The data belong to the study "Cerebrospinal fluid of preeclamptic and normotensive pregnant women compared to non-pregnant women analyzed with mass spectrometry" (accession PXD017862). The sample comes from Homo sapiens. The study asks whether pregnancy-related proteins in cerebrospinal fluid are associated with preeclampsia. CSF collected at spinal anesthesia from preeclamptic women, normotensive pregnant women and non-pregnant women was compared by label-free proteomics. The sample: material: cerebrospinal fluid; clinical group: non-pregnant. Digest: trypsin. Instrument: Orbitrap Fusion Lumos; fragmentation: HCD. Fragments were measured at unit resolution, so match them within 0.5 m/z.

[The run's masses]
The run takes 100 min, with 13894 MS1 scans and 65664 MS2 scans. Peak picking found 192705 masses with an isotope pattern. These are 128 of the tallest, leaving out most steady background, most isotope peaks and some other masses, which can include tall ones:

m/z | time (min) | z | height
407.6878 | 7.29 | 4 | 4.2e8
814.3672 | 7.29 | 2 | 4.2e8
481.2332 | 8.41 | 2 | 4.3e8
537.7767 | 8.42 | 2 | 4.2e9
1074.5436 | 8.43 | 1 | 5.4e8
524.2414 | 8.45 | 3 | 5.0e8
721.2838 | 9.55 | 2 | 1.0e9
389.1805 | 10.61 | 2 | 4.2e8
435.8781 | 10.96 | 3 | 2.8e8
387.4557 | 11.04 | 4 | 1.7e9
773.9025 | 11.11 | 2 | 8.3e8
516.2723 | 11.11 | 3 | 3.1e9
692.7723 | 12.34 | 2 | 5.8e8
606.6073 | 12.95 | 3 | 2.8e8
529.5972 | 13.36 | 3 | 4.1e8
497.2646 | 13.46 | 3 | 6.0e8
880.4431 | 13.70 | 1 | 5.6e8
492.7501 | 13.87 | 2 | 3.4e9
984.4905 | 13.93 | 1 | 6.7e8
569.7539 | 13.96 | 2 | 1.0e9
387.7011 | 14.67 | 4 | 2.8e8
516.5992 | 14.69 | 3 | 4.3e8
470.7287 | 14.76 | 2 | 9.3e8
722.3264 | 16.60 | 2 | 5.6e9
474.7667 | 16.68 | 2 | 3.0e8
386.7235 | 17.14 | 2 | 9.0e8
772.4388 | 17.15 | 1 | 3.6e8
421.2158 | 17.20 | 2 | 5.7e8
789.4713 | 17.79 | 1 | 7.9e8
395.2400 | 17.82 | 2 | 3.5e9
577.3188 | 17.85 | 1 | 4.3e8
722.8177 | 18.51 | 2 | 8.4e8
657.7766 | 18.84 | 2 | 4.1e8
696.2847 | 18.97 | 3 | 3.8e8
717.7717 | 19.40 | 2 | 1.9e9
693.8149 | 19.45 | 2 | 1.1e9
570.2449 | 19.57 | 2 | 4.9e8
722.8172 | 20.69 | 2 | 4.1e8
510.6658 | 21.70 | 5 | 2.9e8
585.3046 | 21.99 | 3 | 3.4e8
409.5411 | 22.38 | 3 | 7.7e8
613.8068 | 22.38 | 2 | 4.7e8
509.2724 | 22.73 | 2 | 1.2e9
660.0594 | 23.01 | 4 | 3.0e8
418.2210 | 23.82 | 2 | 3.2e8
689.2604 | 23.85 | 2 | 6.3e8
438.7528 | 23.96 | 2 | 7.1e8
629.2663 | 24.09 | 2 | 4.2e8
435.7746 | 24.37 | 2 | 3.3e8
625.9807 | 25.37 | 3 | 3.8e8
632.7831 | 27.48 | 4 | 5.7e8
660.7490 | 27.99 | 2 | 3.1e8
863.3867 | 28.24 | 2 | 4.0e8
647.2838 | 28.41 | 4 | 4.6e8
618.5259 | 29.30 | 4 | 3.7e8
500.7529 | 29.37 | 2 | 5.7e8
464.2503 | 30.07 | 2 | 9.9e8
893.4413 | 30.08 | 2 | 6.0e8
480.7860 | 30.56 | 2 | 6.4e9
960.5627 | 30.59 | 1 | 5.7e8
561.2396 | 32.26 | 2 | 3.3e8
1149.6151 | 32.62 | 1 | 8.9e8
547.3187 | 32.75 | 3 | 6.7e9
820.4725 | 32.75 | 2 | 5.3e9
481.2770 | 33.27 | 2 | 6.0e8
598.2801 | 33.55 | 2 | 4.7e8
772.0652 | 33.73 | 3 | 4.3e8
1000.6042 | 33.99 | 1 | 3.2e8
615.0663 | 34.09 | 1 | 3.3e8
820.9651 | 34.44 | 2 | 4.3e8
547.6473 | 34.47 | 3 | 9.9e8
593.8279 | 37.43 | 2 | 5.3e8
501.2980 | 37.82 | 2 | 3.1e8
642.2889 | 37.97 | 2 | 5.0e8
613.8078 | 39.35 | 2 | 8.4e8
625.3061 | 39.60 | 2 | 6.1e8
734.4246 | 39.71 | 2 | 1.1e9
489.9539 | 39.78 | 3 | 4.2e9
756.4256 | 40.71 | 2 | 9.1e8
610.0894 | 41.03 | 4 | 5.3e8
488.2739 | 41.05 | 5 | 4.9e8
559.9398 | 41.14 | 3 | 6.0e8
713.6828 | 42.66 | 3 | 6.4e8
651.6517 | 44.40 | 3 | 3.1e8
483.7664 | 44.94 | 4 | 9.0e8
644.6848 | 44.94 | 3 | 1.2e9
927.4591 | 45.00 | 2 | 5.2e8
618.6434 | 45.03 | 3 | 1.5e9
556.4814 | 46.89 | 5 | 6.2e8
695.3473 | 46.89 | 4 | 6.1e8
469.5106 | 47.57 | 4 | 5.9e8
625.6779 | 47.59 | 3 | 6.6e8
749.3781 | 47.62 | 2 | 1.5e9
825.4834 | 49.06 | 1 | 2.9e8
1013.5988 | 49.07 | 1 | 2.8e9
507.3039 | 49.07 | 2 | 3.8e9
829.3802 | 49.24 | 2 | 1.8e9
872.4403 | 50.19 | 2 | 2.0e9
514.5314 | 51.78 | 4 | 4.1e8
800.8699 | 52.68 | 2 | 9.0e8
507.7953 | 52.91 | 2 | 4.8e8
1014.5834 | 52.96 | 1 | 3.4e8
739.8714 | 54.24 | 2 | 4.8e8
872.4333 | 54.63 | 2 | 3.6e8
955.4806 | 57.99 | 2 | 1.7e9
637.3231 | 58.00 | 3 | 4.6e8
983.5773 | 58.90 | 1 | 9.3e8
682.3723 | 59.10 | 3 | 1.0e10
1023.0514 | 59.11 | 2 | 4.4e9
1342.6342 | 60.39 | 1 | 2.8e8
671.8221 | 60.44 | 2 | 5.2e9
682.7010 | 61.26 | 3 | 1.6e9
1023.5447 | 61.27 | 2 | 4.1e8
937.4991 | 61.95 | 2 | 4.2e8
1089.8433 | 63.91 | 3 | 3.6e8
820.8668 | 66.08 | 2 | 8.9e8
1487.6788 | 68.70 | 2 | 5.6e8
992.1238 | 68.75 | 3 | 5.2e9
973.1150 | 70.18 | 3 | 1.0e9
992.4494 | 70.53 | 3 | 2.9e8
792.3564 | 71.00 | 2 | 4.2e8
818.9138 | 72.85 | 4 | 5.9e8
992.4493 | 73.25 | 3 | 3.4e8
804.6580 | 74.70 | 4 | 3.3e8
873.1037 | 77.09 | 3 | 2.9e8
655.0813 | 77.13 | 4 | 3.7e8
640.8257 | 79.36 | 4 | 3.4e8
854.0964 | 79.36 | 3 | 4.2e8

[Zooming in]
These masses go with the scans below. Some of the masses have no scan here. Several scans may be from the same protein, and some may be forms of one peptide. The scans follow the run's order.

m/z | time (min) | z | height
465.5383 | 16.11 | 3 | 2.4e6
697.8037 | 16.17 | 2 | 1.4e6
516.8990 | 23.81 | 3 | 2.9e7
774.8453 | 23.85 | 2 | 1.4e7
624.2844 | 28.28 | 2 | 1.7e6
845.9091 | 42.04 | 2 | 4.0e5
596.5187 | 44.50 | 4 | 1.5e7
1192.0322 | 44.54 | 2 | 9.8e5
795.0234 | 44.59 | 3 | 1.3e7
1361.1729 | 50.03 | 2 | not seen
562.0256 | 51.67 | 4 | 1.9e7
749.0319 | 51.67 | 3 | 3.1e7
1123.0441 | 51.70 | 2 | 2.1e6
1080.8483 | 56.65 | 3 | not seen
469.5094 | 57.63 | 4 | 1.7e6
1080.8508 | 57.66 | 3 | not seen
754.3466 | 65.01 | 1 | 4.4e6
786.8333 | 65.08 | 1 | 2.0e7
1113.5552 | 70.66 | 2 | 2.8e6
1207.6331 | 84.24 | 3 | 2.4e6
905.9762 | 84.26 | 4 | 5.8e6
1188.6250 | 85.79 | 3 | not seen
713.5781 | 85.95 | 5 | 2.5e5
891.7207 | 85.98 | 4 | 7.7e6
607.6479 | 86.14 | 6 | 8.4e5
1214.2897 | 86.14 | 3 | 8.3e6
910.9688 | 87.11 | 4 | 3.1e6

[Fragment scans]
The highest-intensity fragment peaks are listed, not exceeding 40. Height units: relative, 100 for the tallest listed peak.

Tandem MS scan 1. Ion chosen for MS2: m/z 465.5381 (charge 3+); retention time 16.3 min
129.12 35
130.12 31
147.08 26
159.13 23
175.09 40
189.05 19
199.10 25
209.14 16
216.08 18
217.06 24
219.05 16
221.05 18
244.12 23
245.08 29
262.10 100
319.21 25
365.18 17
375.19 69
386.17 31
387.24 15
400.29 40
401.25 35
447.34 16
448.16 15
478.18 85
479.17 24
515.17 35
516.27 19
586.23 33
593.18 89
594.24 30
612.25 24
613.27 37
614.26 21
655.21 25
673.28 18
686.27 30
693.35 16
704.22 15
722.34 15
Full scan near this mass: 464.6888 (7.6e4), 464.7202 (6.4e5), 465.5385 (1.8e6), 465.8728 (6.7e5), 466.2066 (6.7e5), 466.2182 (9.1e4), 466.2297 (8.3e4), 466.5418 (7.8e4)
Matched peaks: 175.09: y1 +R, 262.10: y2 +S, 375.19: y3 +I, 478.18: y4 +C, 593.18: y5 +D, 722.34: y6 +E, 386.17: b3 +TFH, 515.17: b4 +E, 586.23: b5 +A, 673.28: b6 +S, 244.12: y2-H2O, 245.08: y2-NH3, 704.22: y6-H2O, 655.21: b6-H2O, 221.05: a2, 479.17: y4 iso1, 594.24: y5 iso1
Candidate: TFHEASEDCISR
Est. probability: 99%

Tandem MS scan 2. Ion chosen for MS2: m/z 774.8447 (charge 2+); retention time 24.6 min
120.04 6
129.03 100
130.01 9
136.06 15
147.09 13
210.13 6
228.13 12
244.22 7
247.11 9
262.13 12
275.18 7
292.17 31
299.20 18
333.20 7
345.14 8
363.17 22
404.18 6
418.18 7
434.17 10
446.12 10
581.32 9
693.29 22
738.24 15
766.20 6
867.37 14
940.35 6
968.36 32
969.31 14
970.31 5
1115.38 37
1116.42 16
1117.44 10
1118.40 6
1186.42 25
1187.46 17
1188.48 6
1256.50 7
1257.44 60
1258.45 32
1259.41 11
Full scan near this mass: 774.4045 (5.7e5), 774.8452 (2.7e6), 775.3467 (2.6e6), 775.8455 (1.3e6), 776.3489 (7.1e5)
Matched peaks: 147.09: y1 +K, 262.13: y2 +D, 333.20: y3 +A, 404.18: y4 +A, 738.24: y7 +CCQ, 867.37: y8 +E, 968.36: y9 +T, 1115.38: y10 +F, 1186.42: y11 +A, 1257.44: y12 +A, 693.29: y13^2 +K, 292.17: b2 +YK, 363.17: b3 +A, 434.17: b4 +A, 581.32: b5 +F, 129.03: y1-H2O, 244.22: y2-H2O, 275.18: b2-NH3, 345.14: b3-H2O, 120.04: imm. F, 969.31: y9 iso1, 1116.42: y10 iso1, 1187.46: y11 iso1, 1258.45: y12 iso1
Candidate: YKAAFTECCQAADK
Est. probability: 99%

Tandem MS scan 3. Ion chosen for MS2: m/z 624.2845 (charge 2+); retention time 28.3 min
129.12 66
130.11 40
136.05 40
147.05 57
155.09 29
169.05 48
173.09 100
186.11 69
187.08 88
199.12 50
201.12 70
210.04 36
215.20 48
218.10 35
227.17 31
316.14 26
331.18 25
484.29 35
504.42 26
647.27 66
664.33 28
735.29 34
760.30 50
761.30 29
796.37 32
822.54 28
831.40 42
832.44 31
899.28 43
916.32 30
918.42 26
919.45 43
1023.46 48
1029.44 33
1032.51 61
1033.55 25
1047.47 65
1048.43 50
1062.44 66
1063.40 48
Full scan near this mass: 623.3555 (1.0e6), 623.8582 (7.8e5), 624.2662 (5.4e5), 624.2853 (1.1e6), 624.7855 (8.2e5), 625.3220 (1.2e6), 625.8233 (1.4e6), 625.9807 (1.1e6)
Matched peaks: 147.05: y1 +K, 218.10: y2 +A, 484.29: y4 +YC, 647.27: y5 +Y, 760.30: y6 +L, 831.40: y7 +A, 1047.47: y9 +DT, 201.12: b2 +AE, 316.14: b3 +D, 129.12: y1-H2O, 173.09: a2, 136.05: imm. Y, 761.30: y6 iso1, 1048.43: y9 iso1
Candidate: AEDTALYYCAK
Est. probability: 99%

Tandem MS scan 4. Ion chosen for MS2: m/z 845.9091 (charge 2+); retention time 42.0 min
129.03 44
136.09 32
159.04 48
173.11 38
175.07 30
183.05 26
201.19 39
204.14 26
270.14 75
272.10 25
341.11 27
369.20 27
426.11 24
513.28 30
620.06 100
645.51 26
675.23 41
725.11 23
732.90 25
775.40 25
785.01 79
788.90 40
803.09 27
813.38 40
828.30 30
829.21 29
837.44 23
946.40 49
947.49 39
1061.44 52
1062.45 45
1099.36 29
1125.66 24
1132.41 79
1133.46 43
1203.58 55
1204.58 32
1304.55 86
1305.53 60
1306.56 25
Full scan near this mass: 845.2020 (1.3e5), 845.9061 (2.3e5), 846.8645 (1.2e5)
Matched peaks: 175.07: y1 +R, 675.23: y5, 946.40: y8 +TAV, 1061.44: y9 +D, 1132.41: y10 +A, 1203.58: y11 +A, 1304.55: y12 +T, 201.19: b2 +LS, 183.05: b2-H2O, 270.14: b3-H2O, 369.20: b4-H2O, 173.11: a2, 828.30: y7-NH3 or b9-H2O, 136.09: imm. Y, 1133.46: y10 iso1, 1204.58: y11 iso1, 1305.53: y12 iso1
Candidate: LSSVTAADTAVYYCAR
Est. probability: 99%

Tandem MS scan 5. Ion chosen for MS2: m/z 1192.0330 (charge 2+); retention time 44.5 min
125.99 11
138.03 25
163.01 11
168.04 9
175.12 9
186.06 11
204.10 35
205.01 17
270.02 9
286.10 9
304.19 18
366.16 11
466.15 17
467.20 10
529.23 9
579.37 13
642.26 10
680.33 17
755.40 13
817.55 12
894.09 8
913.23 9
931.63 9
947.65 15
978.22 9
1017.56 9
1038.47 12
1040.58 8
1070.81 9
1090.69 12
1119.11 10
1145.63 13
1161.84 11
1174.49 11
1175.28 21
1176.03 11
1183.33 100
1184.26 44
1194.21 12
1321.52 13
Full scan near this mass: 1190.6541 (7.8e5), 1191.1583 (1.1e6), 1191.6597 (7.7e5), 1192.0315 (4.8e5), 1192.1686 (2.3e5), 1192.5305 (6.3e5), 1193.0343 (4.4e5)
Matched peaks: 466.15: y4, 579.37: y5 +L, 680.33: y6 +T, 817.55: y7 +H, 1017.56: y9 +SL, 1145.63: y10 +K, 947.65: y17^2, 1040.58: y19^2 +AD, 304.19: b3 +TCV, 1119.11: b21^2, 286.10: b3-H2O, 1183.33: p-H2O^2
Candidate: TCVADESAENCDKSLHTLFGDK
Est. probability: 85%

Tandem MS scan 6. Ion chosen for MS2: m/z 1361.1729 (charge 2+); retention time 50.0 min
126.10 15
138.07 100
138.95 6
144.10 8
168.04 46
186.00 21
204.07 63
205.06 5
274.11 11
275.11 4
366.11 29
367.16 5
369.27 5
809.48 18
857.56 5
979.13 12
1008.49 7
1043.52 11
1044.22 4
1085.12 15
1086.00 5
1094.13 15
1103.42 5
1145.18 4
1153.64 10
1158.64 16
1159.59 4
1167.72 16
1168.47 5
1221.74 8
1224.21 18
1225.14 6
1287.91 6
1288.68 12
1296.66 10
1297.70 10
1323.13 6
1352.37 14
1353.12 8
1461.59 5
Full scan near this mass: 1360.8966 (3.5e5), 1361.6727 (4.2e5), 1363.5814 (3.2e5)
Matched peaks: 1008.49: y8, 369.27: b3 +LVR, 809.48: b7, 857.56: b15^2, 979.13: b17^2 +NE, 1043.52: b18^2 +E, 1094.13: b19^2 +T, 1167.72: b20^2 +F, 1224.21: b21^2 +L, 1296.66: b12-H2O, 1085.12: b19-H2O^2, 1158.64: b20-H2O^2, 1352.37: p-H2O^2
Candidate: LVRPEVDVMCTAFHDNEETFLKK
Est. probability: 90%

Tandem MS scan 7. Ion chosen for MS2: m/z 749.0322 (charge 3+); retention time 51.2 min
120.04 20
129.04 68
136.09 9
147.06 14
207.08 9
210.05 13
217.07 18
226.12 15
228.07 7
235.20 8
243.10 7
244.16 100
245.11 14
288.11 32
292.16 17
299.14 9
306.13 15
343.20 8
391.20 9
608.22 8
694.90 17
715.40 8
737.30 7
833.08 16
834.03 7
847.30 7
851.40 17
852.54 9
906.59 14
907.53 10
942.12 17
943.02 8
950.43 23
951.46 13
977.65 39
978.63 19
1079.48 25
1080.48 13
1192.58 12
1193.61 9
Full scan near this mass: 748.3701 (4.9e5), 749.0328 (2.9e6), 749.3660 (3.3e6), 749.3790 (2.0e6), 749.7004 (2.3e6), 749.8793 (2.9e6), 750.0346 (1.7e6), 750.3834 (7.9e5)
Matched peaks: 147.06: y1 +K, 244.16: y2 +P, 715.40: y7, 833.08: y16^2, 906.59: y17^2 +F, 942.12: y18^2 +A, 977.65: y19^2 +A, 292.16: b2 +YK, 129.04: y1-H2O, 226.12: y2-H2O, 120.04: imm. F, 136.09: imm. Y
Candidate: YKAAFTECCQAADKAACLLPK
Est. probability: 90%

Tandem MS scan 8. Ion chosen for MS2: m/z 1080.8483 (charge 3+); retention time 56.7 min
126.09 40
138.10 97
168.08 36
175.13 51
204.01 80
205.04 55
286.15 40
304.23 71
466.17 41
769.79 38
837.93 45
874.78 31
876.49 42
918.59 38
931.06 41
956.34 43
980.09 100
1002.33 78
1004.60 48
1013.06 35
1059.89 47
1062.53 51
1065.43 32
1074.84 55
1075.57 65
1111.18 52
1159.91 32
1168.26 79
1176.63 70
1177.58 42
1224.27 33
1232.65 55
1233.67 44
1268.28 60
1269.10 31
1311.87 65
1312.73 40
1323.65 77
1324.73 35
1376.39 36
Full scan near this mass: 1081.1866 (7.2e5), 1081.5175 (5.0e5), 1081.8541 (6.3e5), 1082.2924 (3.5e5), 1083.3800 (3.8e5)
Relative to scan 5, the neutral mass is about 857.47 Da heavier. The peaks in common include scan 5's b3. Moved by the same mass, divided by the ion's charge: that scan's y4 to 1323.65 (y12 here), y17^2 to 1376.39 (y25^2 here).
Matched peaks: 175.13: y1 +R, 876.49: y8, 1004.60: y9 +K, 1176.63: y11 +GD, 1323.65: y12 +F, 837.93: y15^2 +HTL, 1059.89: y19^2, 1111.18: y20^2 +C, 1168.26: y21^2 +N, 1232.65: y22^2 +E, 1268.28: y23^2 +A, 1311.87: y24^2 +S, 874.78: y24^3, 1376.39: y25^2 +E, 956.34: y26^3 +D, 980.09: y27^3 +A, 1013.06: y28^3 +V, 304.23: b3 +TCV, 286.15: b3-H2O, 1002.33: y18^2 or b10-H2O, 1074.84: p-H2O^3, 1177.58: y11 iso1, 1324.73: y12 iso1
Candidate: TCVADESAENCDKSLHTLFGDKLCTVATLR
Est. probability: 99%

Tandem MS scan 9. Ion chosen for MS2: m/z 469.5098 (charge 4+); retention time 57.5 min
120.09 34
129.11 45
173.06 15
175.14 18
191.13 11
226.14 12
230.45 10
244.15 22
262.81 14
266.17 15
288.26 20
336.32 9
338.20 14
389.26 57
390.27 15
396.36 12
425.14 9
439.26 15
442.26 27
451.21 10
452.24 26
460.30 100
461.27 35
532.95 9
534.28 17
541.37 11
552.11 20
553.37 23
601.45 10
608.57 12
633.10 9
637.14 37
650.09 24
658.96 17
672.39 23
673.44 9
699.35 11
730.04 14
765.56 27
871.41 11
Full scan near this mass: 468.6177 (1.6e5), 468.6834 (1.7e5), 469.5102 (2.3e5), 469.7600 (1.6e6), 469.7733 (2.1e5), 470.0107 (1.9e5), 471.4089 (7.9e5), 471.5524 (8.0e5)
Matched peaks: 175.14: y1 +R, 288.26: y2 +L, 389.26: y3 +T, 460.30: y4 +A, 338.20: b3 +SLH, 439.26: b4 +T, 871.41: b8, 608.57: b11^2 +KLC, 658.96: b12^2 +T, 541.37: y5-H2O, 534.28: b5-H2O, 650.09: b12-H2O^2, 173.06: a2, 442.26: y4-H2O or y12^3, 699.35: b6 or b13-H2O^2, 120.09: imm. F, 390.27: y3 iso1, 461.27: y4 iso1
Candidate: SLHTLFGDKLCTVATLR
Est. probability: 99%

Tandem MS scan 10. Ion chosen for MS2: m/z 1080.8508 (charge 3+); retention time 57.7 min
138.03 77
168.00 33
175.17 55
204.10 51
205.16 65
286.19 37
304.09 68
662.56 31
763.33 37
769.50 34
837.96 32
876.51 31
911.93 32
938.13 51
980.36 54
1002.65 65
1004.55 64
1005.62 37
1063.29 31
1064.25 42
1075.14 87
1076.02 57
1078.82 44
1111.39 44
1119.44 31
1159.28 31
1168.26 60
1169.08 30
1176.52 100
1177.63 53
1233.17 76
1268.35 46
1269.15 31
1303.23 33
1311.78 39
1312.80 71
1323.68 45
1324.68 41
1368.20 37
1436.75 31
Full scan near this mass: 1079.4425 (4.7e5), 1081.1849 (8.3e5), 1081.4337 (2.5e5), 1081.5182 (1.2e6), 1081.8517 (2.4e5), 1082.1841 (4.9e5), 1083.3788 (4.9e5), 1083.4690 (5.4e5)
Same precursor as scan 8. The peaks in common include that scan's y9, y11, y12, y15^2, y20^2, y21^2, y23^2 and y24^2.
Matched peaks: 175.17: y1 +R, 763.33: y7, 876.51: y8 +L, 1004.55: y9 +K, 1176.52: y11 +GD, 1323.68: y12 +F, 1436.75: y13 +L, 769.50: y14^2 +T, 837.96: y15^2 +H, 938.13: y17^2 +SL, 1111.39: y20^2 +CDK, 1168.26: y21^2 +N, 1268.35: y23^2 +AE, 1311.78: y24^2 +S, 205.16: b2 +TC, 304.09: b3 +V, 1119.44: y10 or b21^2, 1075.14: p-H2O^3, 1005.62: y9 iso1, 1177.63: y11 iso1, 1324.68: y12 iso1
Candidate: TCVADESAENCDKSLHTLFGDKLCTVATLR
Est. probability: 99%

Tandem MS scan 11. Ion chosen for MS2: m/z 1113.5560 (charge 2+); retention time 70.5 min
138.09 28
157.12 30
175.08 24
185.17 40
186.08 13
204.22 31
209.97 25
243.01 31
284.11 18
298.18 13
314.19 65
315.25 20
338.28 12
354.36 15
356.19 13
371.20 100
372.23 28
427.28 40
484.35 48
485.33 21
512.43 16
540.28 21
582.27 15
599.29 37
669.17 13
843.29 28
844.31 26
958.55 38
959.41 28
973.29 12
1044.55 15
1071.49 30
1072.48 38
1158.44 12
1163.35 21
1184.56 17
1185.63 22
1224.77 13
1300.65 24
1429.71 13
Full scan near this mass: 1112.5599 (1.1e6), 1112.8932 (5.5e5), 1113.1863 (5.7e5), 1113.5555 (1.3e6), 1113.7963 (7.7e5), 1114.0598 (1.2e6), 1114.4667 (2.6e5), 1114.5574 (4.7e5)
Matched peaks: 175.08: y1 +R, 371.20: y3 +PV, 484.35: y4 +I, 599.29: y5 +D, 843.29: y7 +ED, 958.55: y8 +D, 1071.49: y9 +I, 1184.56: y10 +L, 185.17: b2 +AL, 314.19: b3 +E, 427.28: b4 +I, 540.28: b5 +L, 582.27: y5-NH3, 157.12: a2, 512.43: a5, 372.23: y3 iso1, 485.33: y4 iso1, 959.41: y8 iso1
Candidate: ALEILQ(deam)EEDLIDEDDIPVR
Est. probability: 75%

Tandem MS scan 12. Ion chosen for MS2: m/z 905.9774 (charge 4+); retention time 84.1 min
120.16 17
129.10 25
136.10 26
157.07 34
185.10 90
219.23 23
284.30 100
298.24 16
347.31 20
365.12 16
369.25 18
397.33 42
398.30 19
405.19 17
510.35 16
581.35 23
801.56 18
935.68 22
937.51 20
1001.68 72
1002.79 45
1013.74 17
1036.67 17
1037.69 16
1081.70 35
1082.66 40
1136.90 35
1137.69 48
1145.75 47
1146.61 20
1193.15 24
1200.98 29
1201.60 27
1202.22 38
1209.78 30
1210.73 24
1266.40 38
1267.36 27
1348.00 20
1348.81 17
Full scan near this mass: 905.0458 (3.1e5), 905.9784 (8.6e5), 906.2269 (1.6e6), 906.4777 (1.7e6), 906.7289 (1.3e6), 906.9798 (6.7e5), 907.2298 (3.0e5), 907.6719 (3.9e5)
Matched peaks: 365.12: y3 +FAK, 298.24: y5^2 +TE, 937.51: y8 +NEV, 1036.67: y9 +V, 1001.68: y17^2, 1081.70: y18^2 +C(cam), 1145.75: y19^2 +Q, 1209.78: y20^2 +Q, 1266.40: y21^2 +L, 1348.00: y22^2 +Y, 185.10: b2 +AL, 284.30: b3 +V, 397.33: b4 +L, 510.35: b5 +I, 581.35: b6 +A, 129.10: y1-H2O, 347.31: y3-H2O, 157.07: a2, 369.25: a4, 120.16: imm. F, 136.10: imm. Y
Candidate: ALVLIAFAQYLQQC(cam)PFEDHVKLVNEVTEFAK
Est. probability: 99%

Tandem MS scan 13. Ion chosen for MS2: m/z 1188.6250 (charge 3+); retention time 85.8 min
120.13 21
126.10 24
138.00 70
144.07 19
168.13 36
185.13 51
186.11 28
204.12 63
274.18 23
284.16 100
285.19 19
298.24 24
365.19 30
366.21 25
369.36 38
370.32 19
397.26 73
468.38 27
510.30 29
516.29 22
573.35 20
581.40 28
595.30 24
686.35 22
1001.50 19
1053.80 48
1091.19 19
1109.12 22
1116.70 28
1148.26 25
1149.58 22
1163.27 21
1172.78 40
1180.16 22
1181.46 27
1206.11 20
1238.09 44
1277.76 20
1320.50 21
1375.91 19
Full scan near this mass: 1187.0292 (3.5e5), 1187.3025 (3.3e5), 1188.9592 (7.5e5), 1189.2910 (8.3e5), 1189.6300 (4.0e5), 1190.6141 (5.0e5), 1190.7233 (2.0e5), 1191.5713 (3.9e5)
Compared with scan 12, the neutral mass is about 57.03 Da lighter. The peaks in common include scan 12's b2, b3, b4, b5, b6, y3, y5^2 and y17^2. Moved by the same mass, divided by the ion's charge: scan 12's y20^2 to 1181.46, y21^2 to 1238.09.
Matched peaks: 365.19: y3 +FAK, 595.30: y5 +TE, 298.24: y5^2, 1149.58: y10, 1277.76: y11 +K, 1001.50: y17^2, 1181.46: y20^2 +QQC, 1238.09: y21^2 +L, 185.13: b2 +AL, 284.16: b3 +V, 397.26: b4 +L, 510.30: b5 +I, 581.40: b6 +A, 120.13: imm. F
Candidate: ALVLIAFAQYLQQCPFEDHVKLVNEVTEFAK
Est. probability: 90%

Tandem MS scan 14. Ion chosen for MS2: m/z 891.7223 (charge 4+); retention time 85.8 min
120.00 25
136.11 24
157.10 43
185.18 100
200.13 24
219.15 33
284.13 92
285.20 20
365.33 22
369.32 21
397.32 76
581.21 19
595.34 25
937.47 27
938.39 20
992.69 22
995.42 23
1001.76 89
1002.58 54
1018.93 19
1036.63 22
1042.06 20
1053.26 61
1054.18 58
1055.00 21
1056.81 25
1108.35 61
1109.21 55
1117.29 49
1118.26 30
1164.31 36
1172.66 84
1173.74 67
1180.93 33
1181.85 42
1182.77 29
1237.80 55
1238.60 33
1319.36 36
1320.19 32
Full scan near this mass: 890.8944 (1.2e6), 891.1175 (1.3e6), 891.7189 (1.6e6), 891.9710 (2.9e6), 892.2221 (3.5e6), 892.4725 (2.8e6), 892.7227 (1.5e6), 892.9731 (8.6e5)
The same neutral mass as scan 13, in a different charge state and at about the same time. Recurring here: scan 13's b2, b3, b4, y3, y5, y17^2 and y21^2.
Matched peaks: 365.33: y3 +FAK, 595.34: y5 +TE, 937.47: y8 +NEV, 1036.63: y9 +V, 1001.76: y17^2, 1053.26: y18^2 +C, 1117.29: y19^2 +Q, 1180.93: y20^2 +Q, 1237.80: y21^2 +L, 1319.36: y22^2 +Y, 995.42: y25^3 +FAQ, 1056.81: y27^3 +IA, 185.18: b2 +AL, 284.13: b3 +V, 397.32: b4 +L, 200.13: y2-H2O, 992.69: y17-H2O^2, 157.10: a2, 369.32: a4, 120.00: imm. F, 136.11: imm. Y, 938.39: y8 iso1
Candidate: ALVLIAFAQYLQQCPFEDHVKLVNEVTEFAK
Est. probability: 99%

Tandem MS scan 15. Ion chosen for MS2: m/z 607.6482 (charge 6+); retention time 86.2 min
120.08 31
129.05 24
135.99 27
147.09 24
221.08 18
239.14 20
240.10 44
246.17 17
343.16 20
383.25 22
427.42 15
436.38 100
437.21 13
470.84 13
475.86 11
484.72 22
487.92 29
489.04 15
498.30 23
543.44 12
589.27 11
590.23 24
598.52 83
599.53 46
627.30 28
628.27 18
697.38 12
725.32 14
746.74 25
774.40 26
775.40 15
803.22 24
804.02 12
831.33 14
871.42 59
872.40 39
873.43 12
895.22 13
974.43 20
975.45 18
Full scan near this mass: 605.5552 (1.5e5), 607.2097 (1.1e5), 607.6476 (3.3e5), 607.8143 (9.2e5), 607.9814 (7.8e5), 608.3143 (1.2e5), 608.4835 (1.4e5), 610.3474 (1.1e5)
Matched peaks: 147.09: y1 +K, 246.17: y2 +V, 383.25: y3 +H, 498.30: y4 +D, 627.30: y5 +E, 774.40: y6 +F, 871.42: y7 +P, 436.38: y7^2, 974.43: y8 +C, 487.92: y8^2, 803.22: b14^2, 895.22: b16^2 +IA, 129.05: y1-H2O, 120.08: imm. F, 135.99: imm. Y, 775.40: y6 iso1, 872.40: y7 iso1
Candidate: FKDLGEENFKALVLIAFAQYLQQCPFEDHVK
Est. probability: 90%

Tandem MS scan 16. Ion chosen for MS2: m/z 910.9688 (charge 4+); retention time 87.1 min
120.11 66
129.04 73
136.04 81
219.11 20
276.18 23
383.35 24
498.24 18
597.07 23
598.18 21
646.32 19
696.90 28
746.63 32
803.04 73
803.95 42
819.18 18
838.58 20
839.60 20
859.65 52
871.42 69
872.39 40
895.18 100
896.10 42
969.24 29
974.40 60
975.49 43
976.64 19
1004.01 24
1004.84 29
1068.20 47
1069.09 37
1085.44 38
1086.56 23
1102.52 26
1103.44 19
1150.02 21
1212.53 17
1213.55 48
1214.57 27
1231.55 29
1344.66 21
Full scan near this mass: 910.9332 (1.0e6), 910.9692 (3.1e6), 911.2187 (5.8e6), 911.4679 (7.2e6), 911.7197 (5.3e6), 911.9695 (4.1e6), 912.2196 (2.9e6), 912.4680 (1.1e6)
Same neutral mass as scan 15, in a different charge state. The peaks in common include that scan's b14^2, b16^2, y3, y4, y7 and y8.
Matched peaks: 383.35: y3 +HVK, 498.24: y4 +D, 871.42: y7 +PFE, 974.40: y8 +C, 1102.52: y9 +Q, 276.18: b2 +FK, 819.18: b7, 696.90: b12^2, 746.63: b13^2 +V, 803.04: b14^2 +L, 859.65: b15^2 +I, 895.18: b16^2 +A, 597.07: b16^3, 646.32: b17^3 +F, 1004.01: b18^2 +A, 1068.20: b19^2 +Q, 1150.02: b20^2 +Y, 129.04: y1-H2O, 1212.53: y10-H2O, 1213.55: y10-NH3, 120.11: imm. F, 136.04: imm. Y, 872.39: y7 iso1, 975.49: y8 iso1, 1103.44: y9 iso1, 1214.57: y10-NH3 iso1
Candidate: FKDLGEENFKALVLIAFAQYLQQCPFEDHVK
Est. probability: 99%

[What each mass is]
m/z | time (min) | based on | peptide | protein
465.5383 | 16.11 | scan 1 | TFHEASEDCISR | CLEC3B
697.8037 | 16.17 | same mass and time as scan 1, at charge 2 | TFHEASEDCISR | CLEC3B
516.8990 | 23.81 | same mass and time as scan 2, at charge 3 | YKAAFTECCQAADK | ALB
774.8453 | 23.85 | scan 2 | YKAAFTECCQAADK | ALB
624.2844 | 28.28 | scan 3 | AEDTALYYCAK | IGHV3-43D (or a close relative)
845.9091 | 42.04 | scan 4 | LSSVTAADTAVYYCAR | IGHV4-34 (or a close relative)
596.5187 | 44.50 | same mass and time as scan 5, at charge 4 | TCVADESAENCDKSLHTLFGDK | ALB
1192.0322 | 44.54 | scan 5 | TCVADESAENCDKSLHTLFGDK | ALB
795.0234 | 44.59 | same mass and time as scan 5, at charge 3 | TCVADESAENCDKSLHTLFGDK | ALB
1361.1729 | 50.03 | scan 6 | LVRPEVDVMCTAFHDNEETFLKK | ALB
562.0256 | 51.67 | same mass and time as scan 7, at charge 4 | YKAAFTECCQAADKAACLLPK | ALB
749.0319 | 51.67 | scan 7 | YKAAFTECCQAADKAACLLPK | ALB
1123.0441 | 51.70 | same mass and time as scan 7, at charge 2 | YKAAFTECCQAADKAACLLPK | ALB
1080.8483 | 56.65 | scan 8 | TCVADESAENCDKSLHTLFGDKLCTVATLR | ALB
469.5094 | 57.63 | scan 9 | SLHTLFGDKLCTVATLR | ALB
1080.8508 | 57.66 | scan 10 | TCVADESAENCDKSLHTLFGDKLCTVATLR | ALB
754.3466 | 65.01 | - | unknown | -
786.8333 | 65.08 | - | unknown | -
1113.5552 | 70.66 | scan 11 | ALEILQ(deam)EEDLIDEDDIPVR (uncertain) | C4B (or a close relative), if the peptide is right
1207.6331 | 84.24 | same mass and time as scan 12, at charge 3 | ALVLIAFAQYLQQC(cam)PFEDHVKLVNEVTEFAK | ALB
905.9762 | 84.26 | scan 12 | ALVLIAFAQYLQQC(cam)PFEDHVKLVNEVTEFAK | ALB
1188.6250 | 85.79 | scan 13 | ALVLIAFAQYLQQCPFEDHVKLVNEVTEFAK | ALB
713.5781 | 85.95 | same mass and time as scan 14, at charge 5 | ALVLIAFAQYLQQCPFEDHVKLVNEVTEFAK | ALB
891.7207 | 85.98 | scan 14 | ALVLIAFAQYLQQCPFEDHVKLVNEVTEFAK | ALB
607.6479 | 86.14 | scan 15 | FKDLGEENFKALVLIAFAQYLQQCPFEDHVK | ALB
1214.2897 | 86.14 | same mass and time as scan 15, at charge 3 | FKDLGEENFKALVLIAFAQYLQQCPFEDHVK | ALB
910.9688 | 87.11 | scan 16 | FKDLGEENFKALVLIAFAQYLQQCPFEDHVK | ALB

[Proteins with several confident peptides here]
- Scans 2, 5, 6, 7, 8, 9, 10, 12, 13, 14, 15 and 16: 8 peptides of Albumin (ALB, P02768). These scans cover residues 35-105, 139-161 and 185-205 of its 609 residues.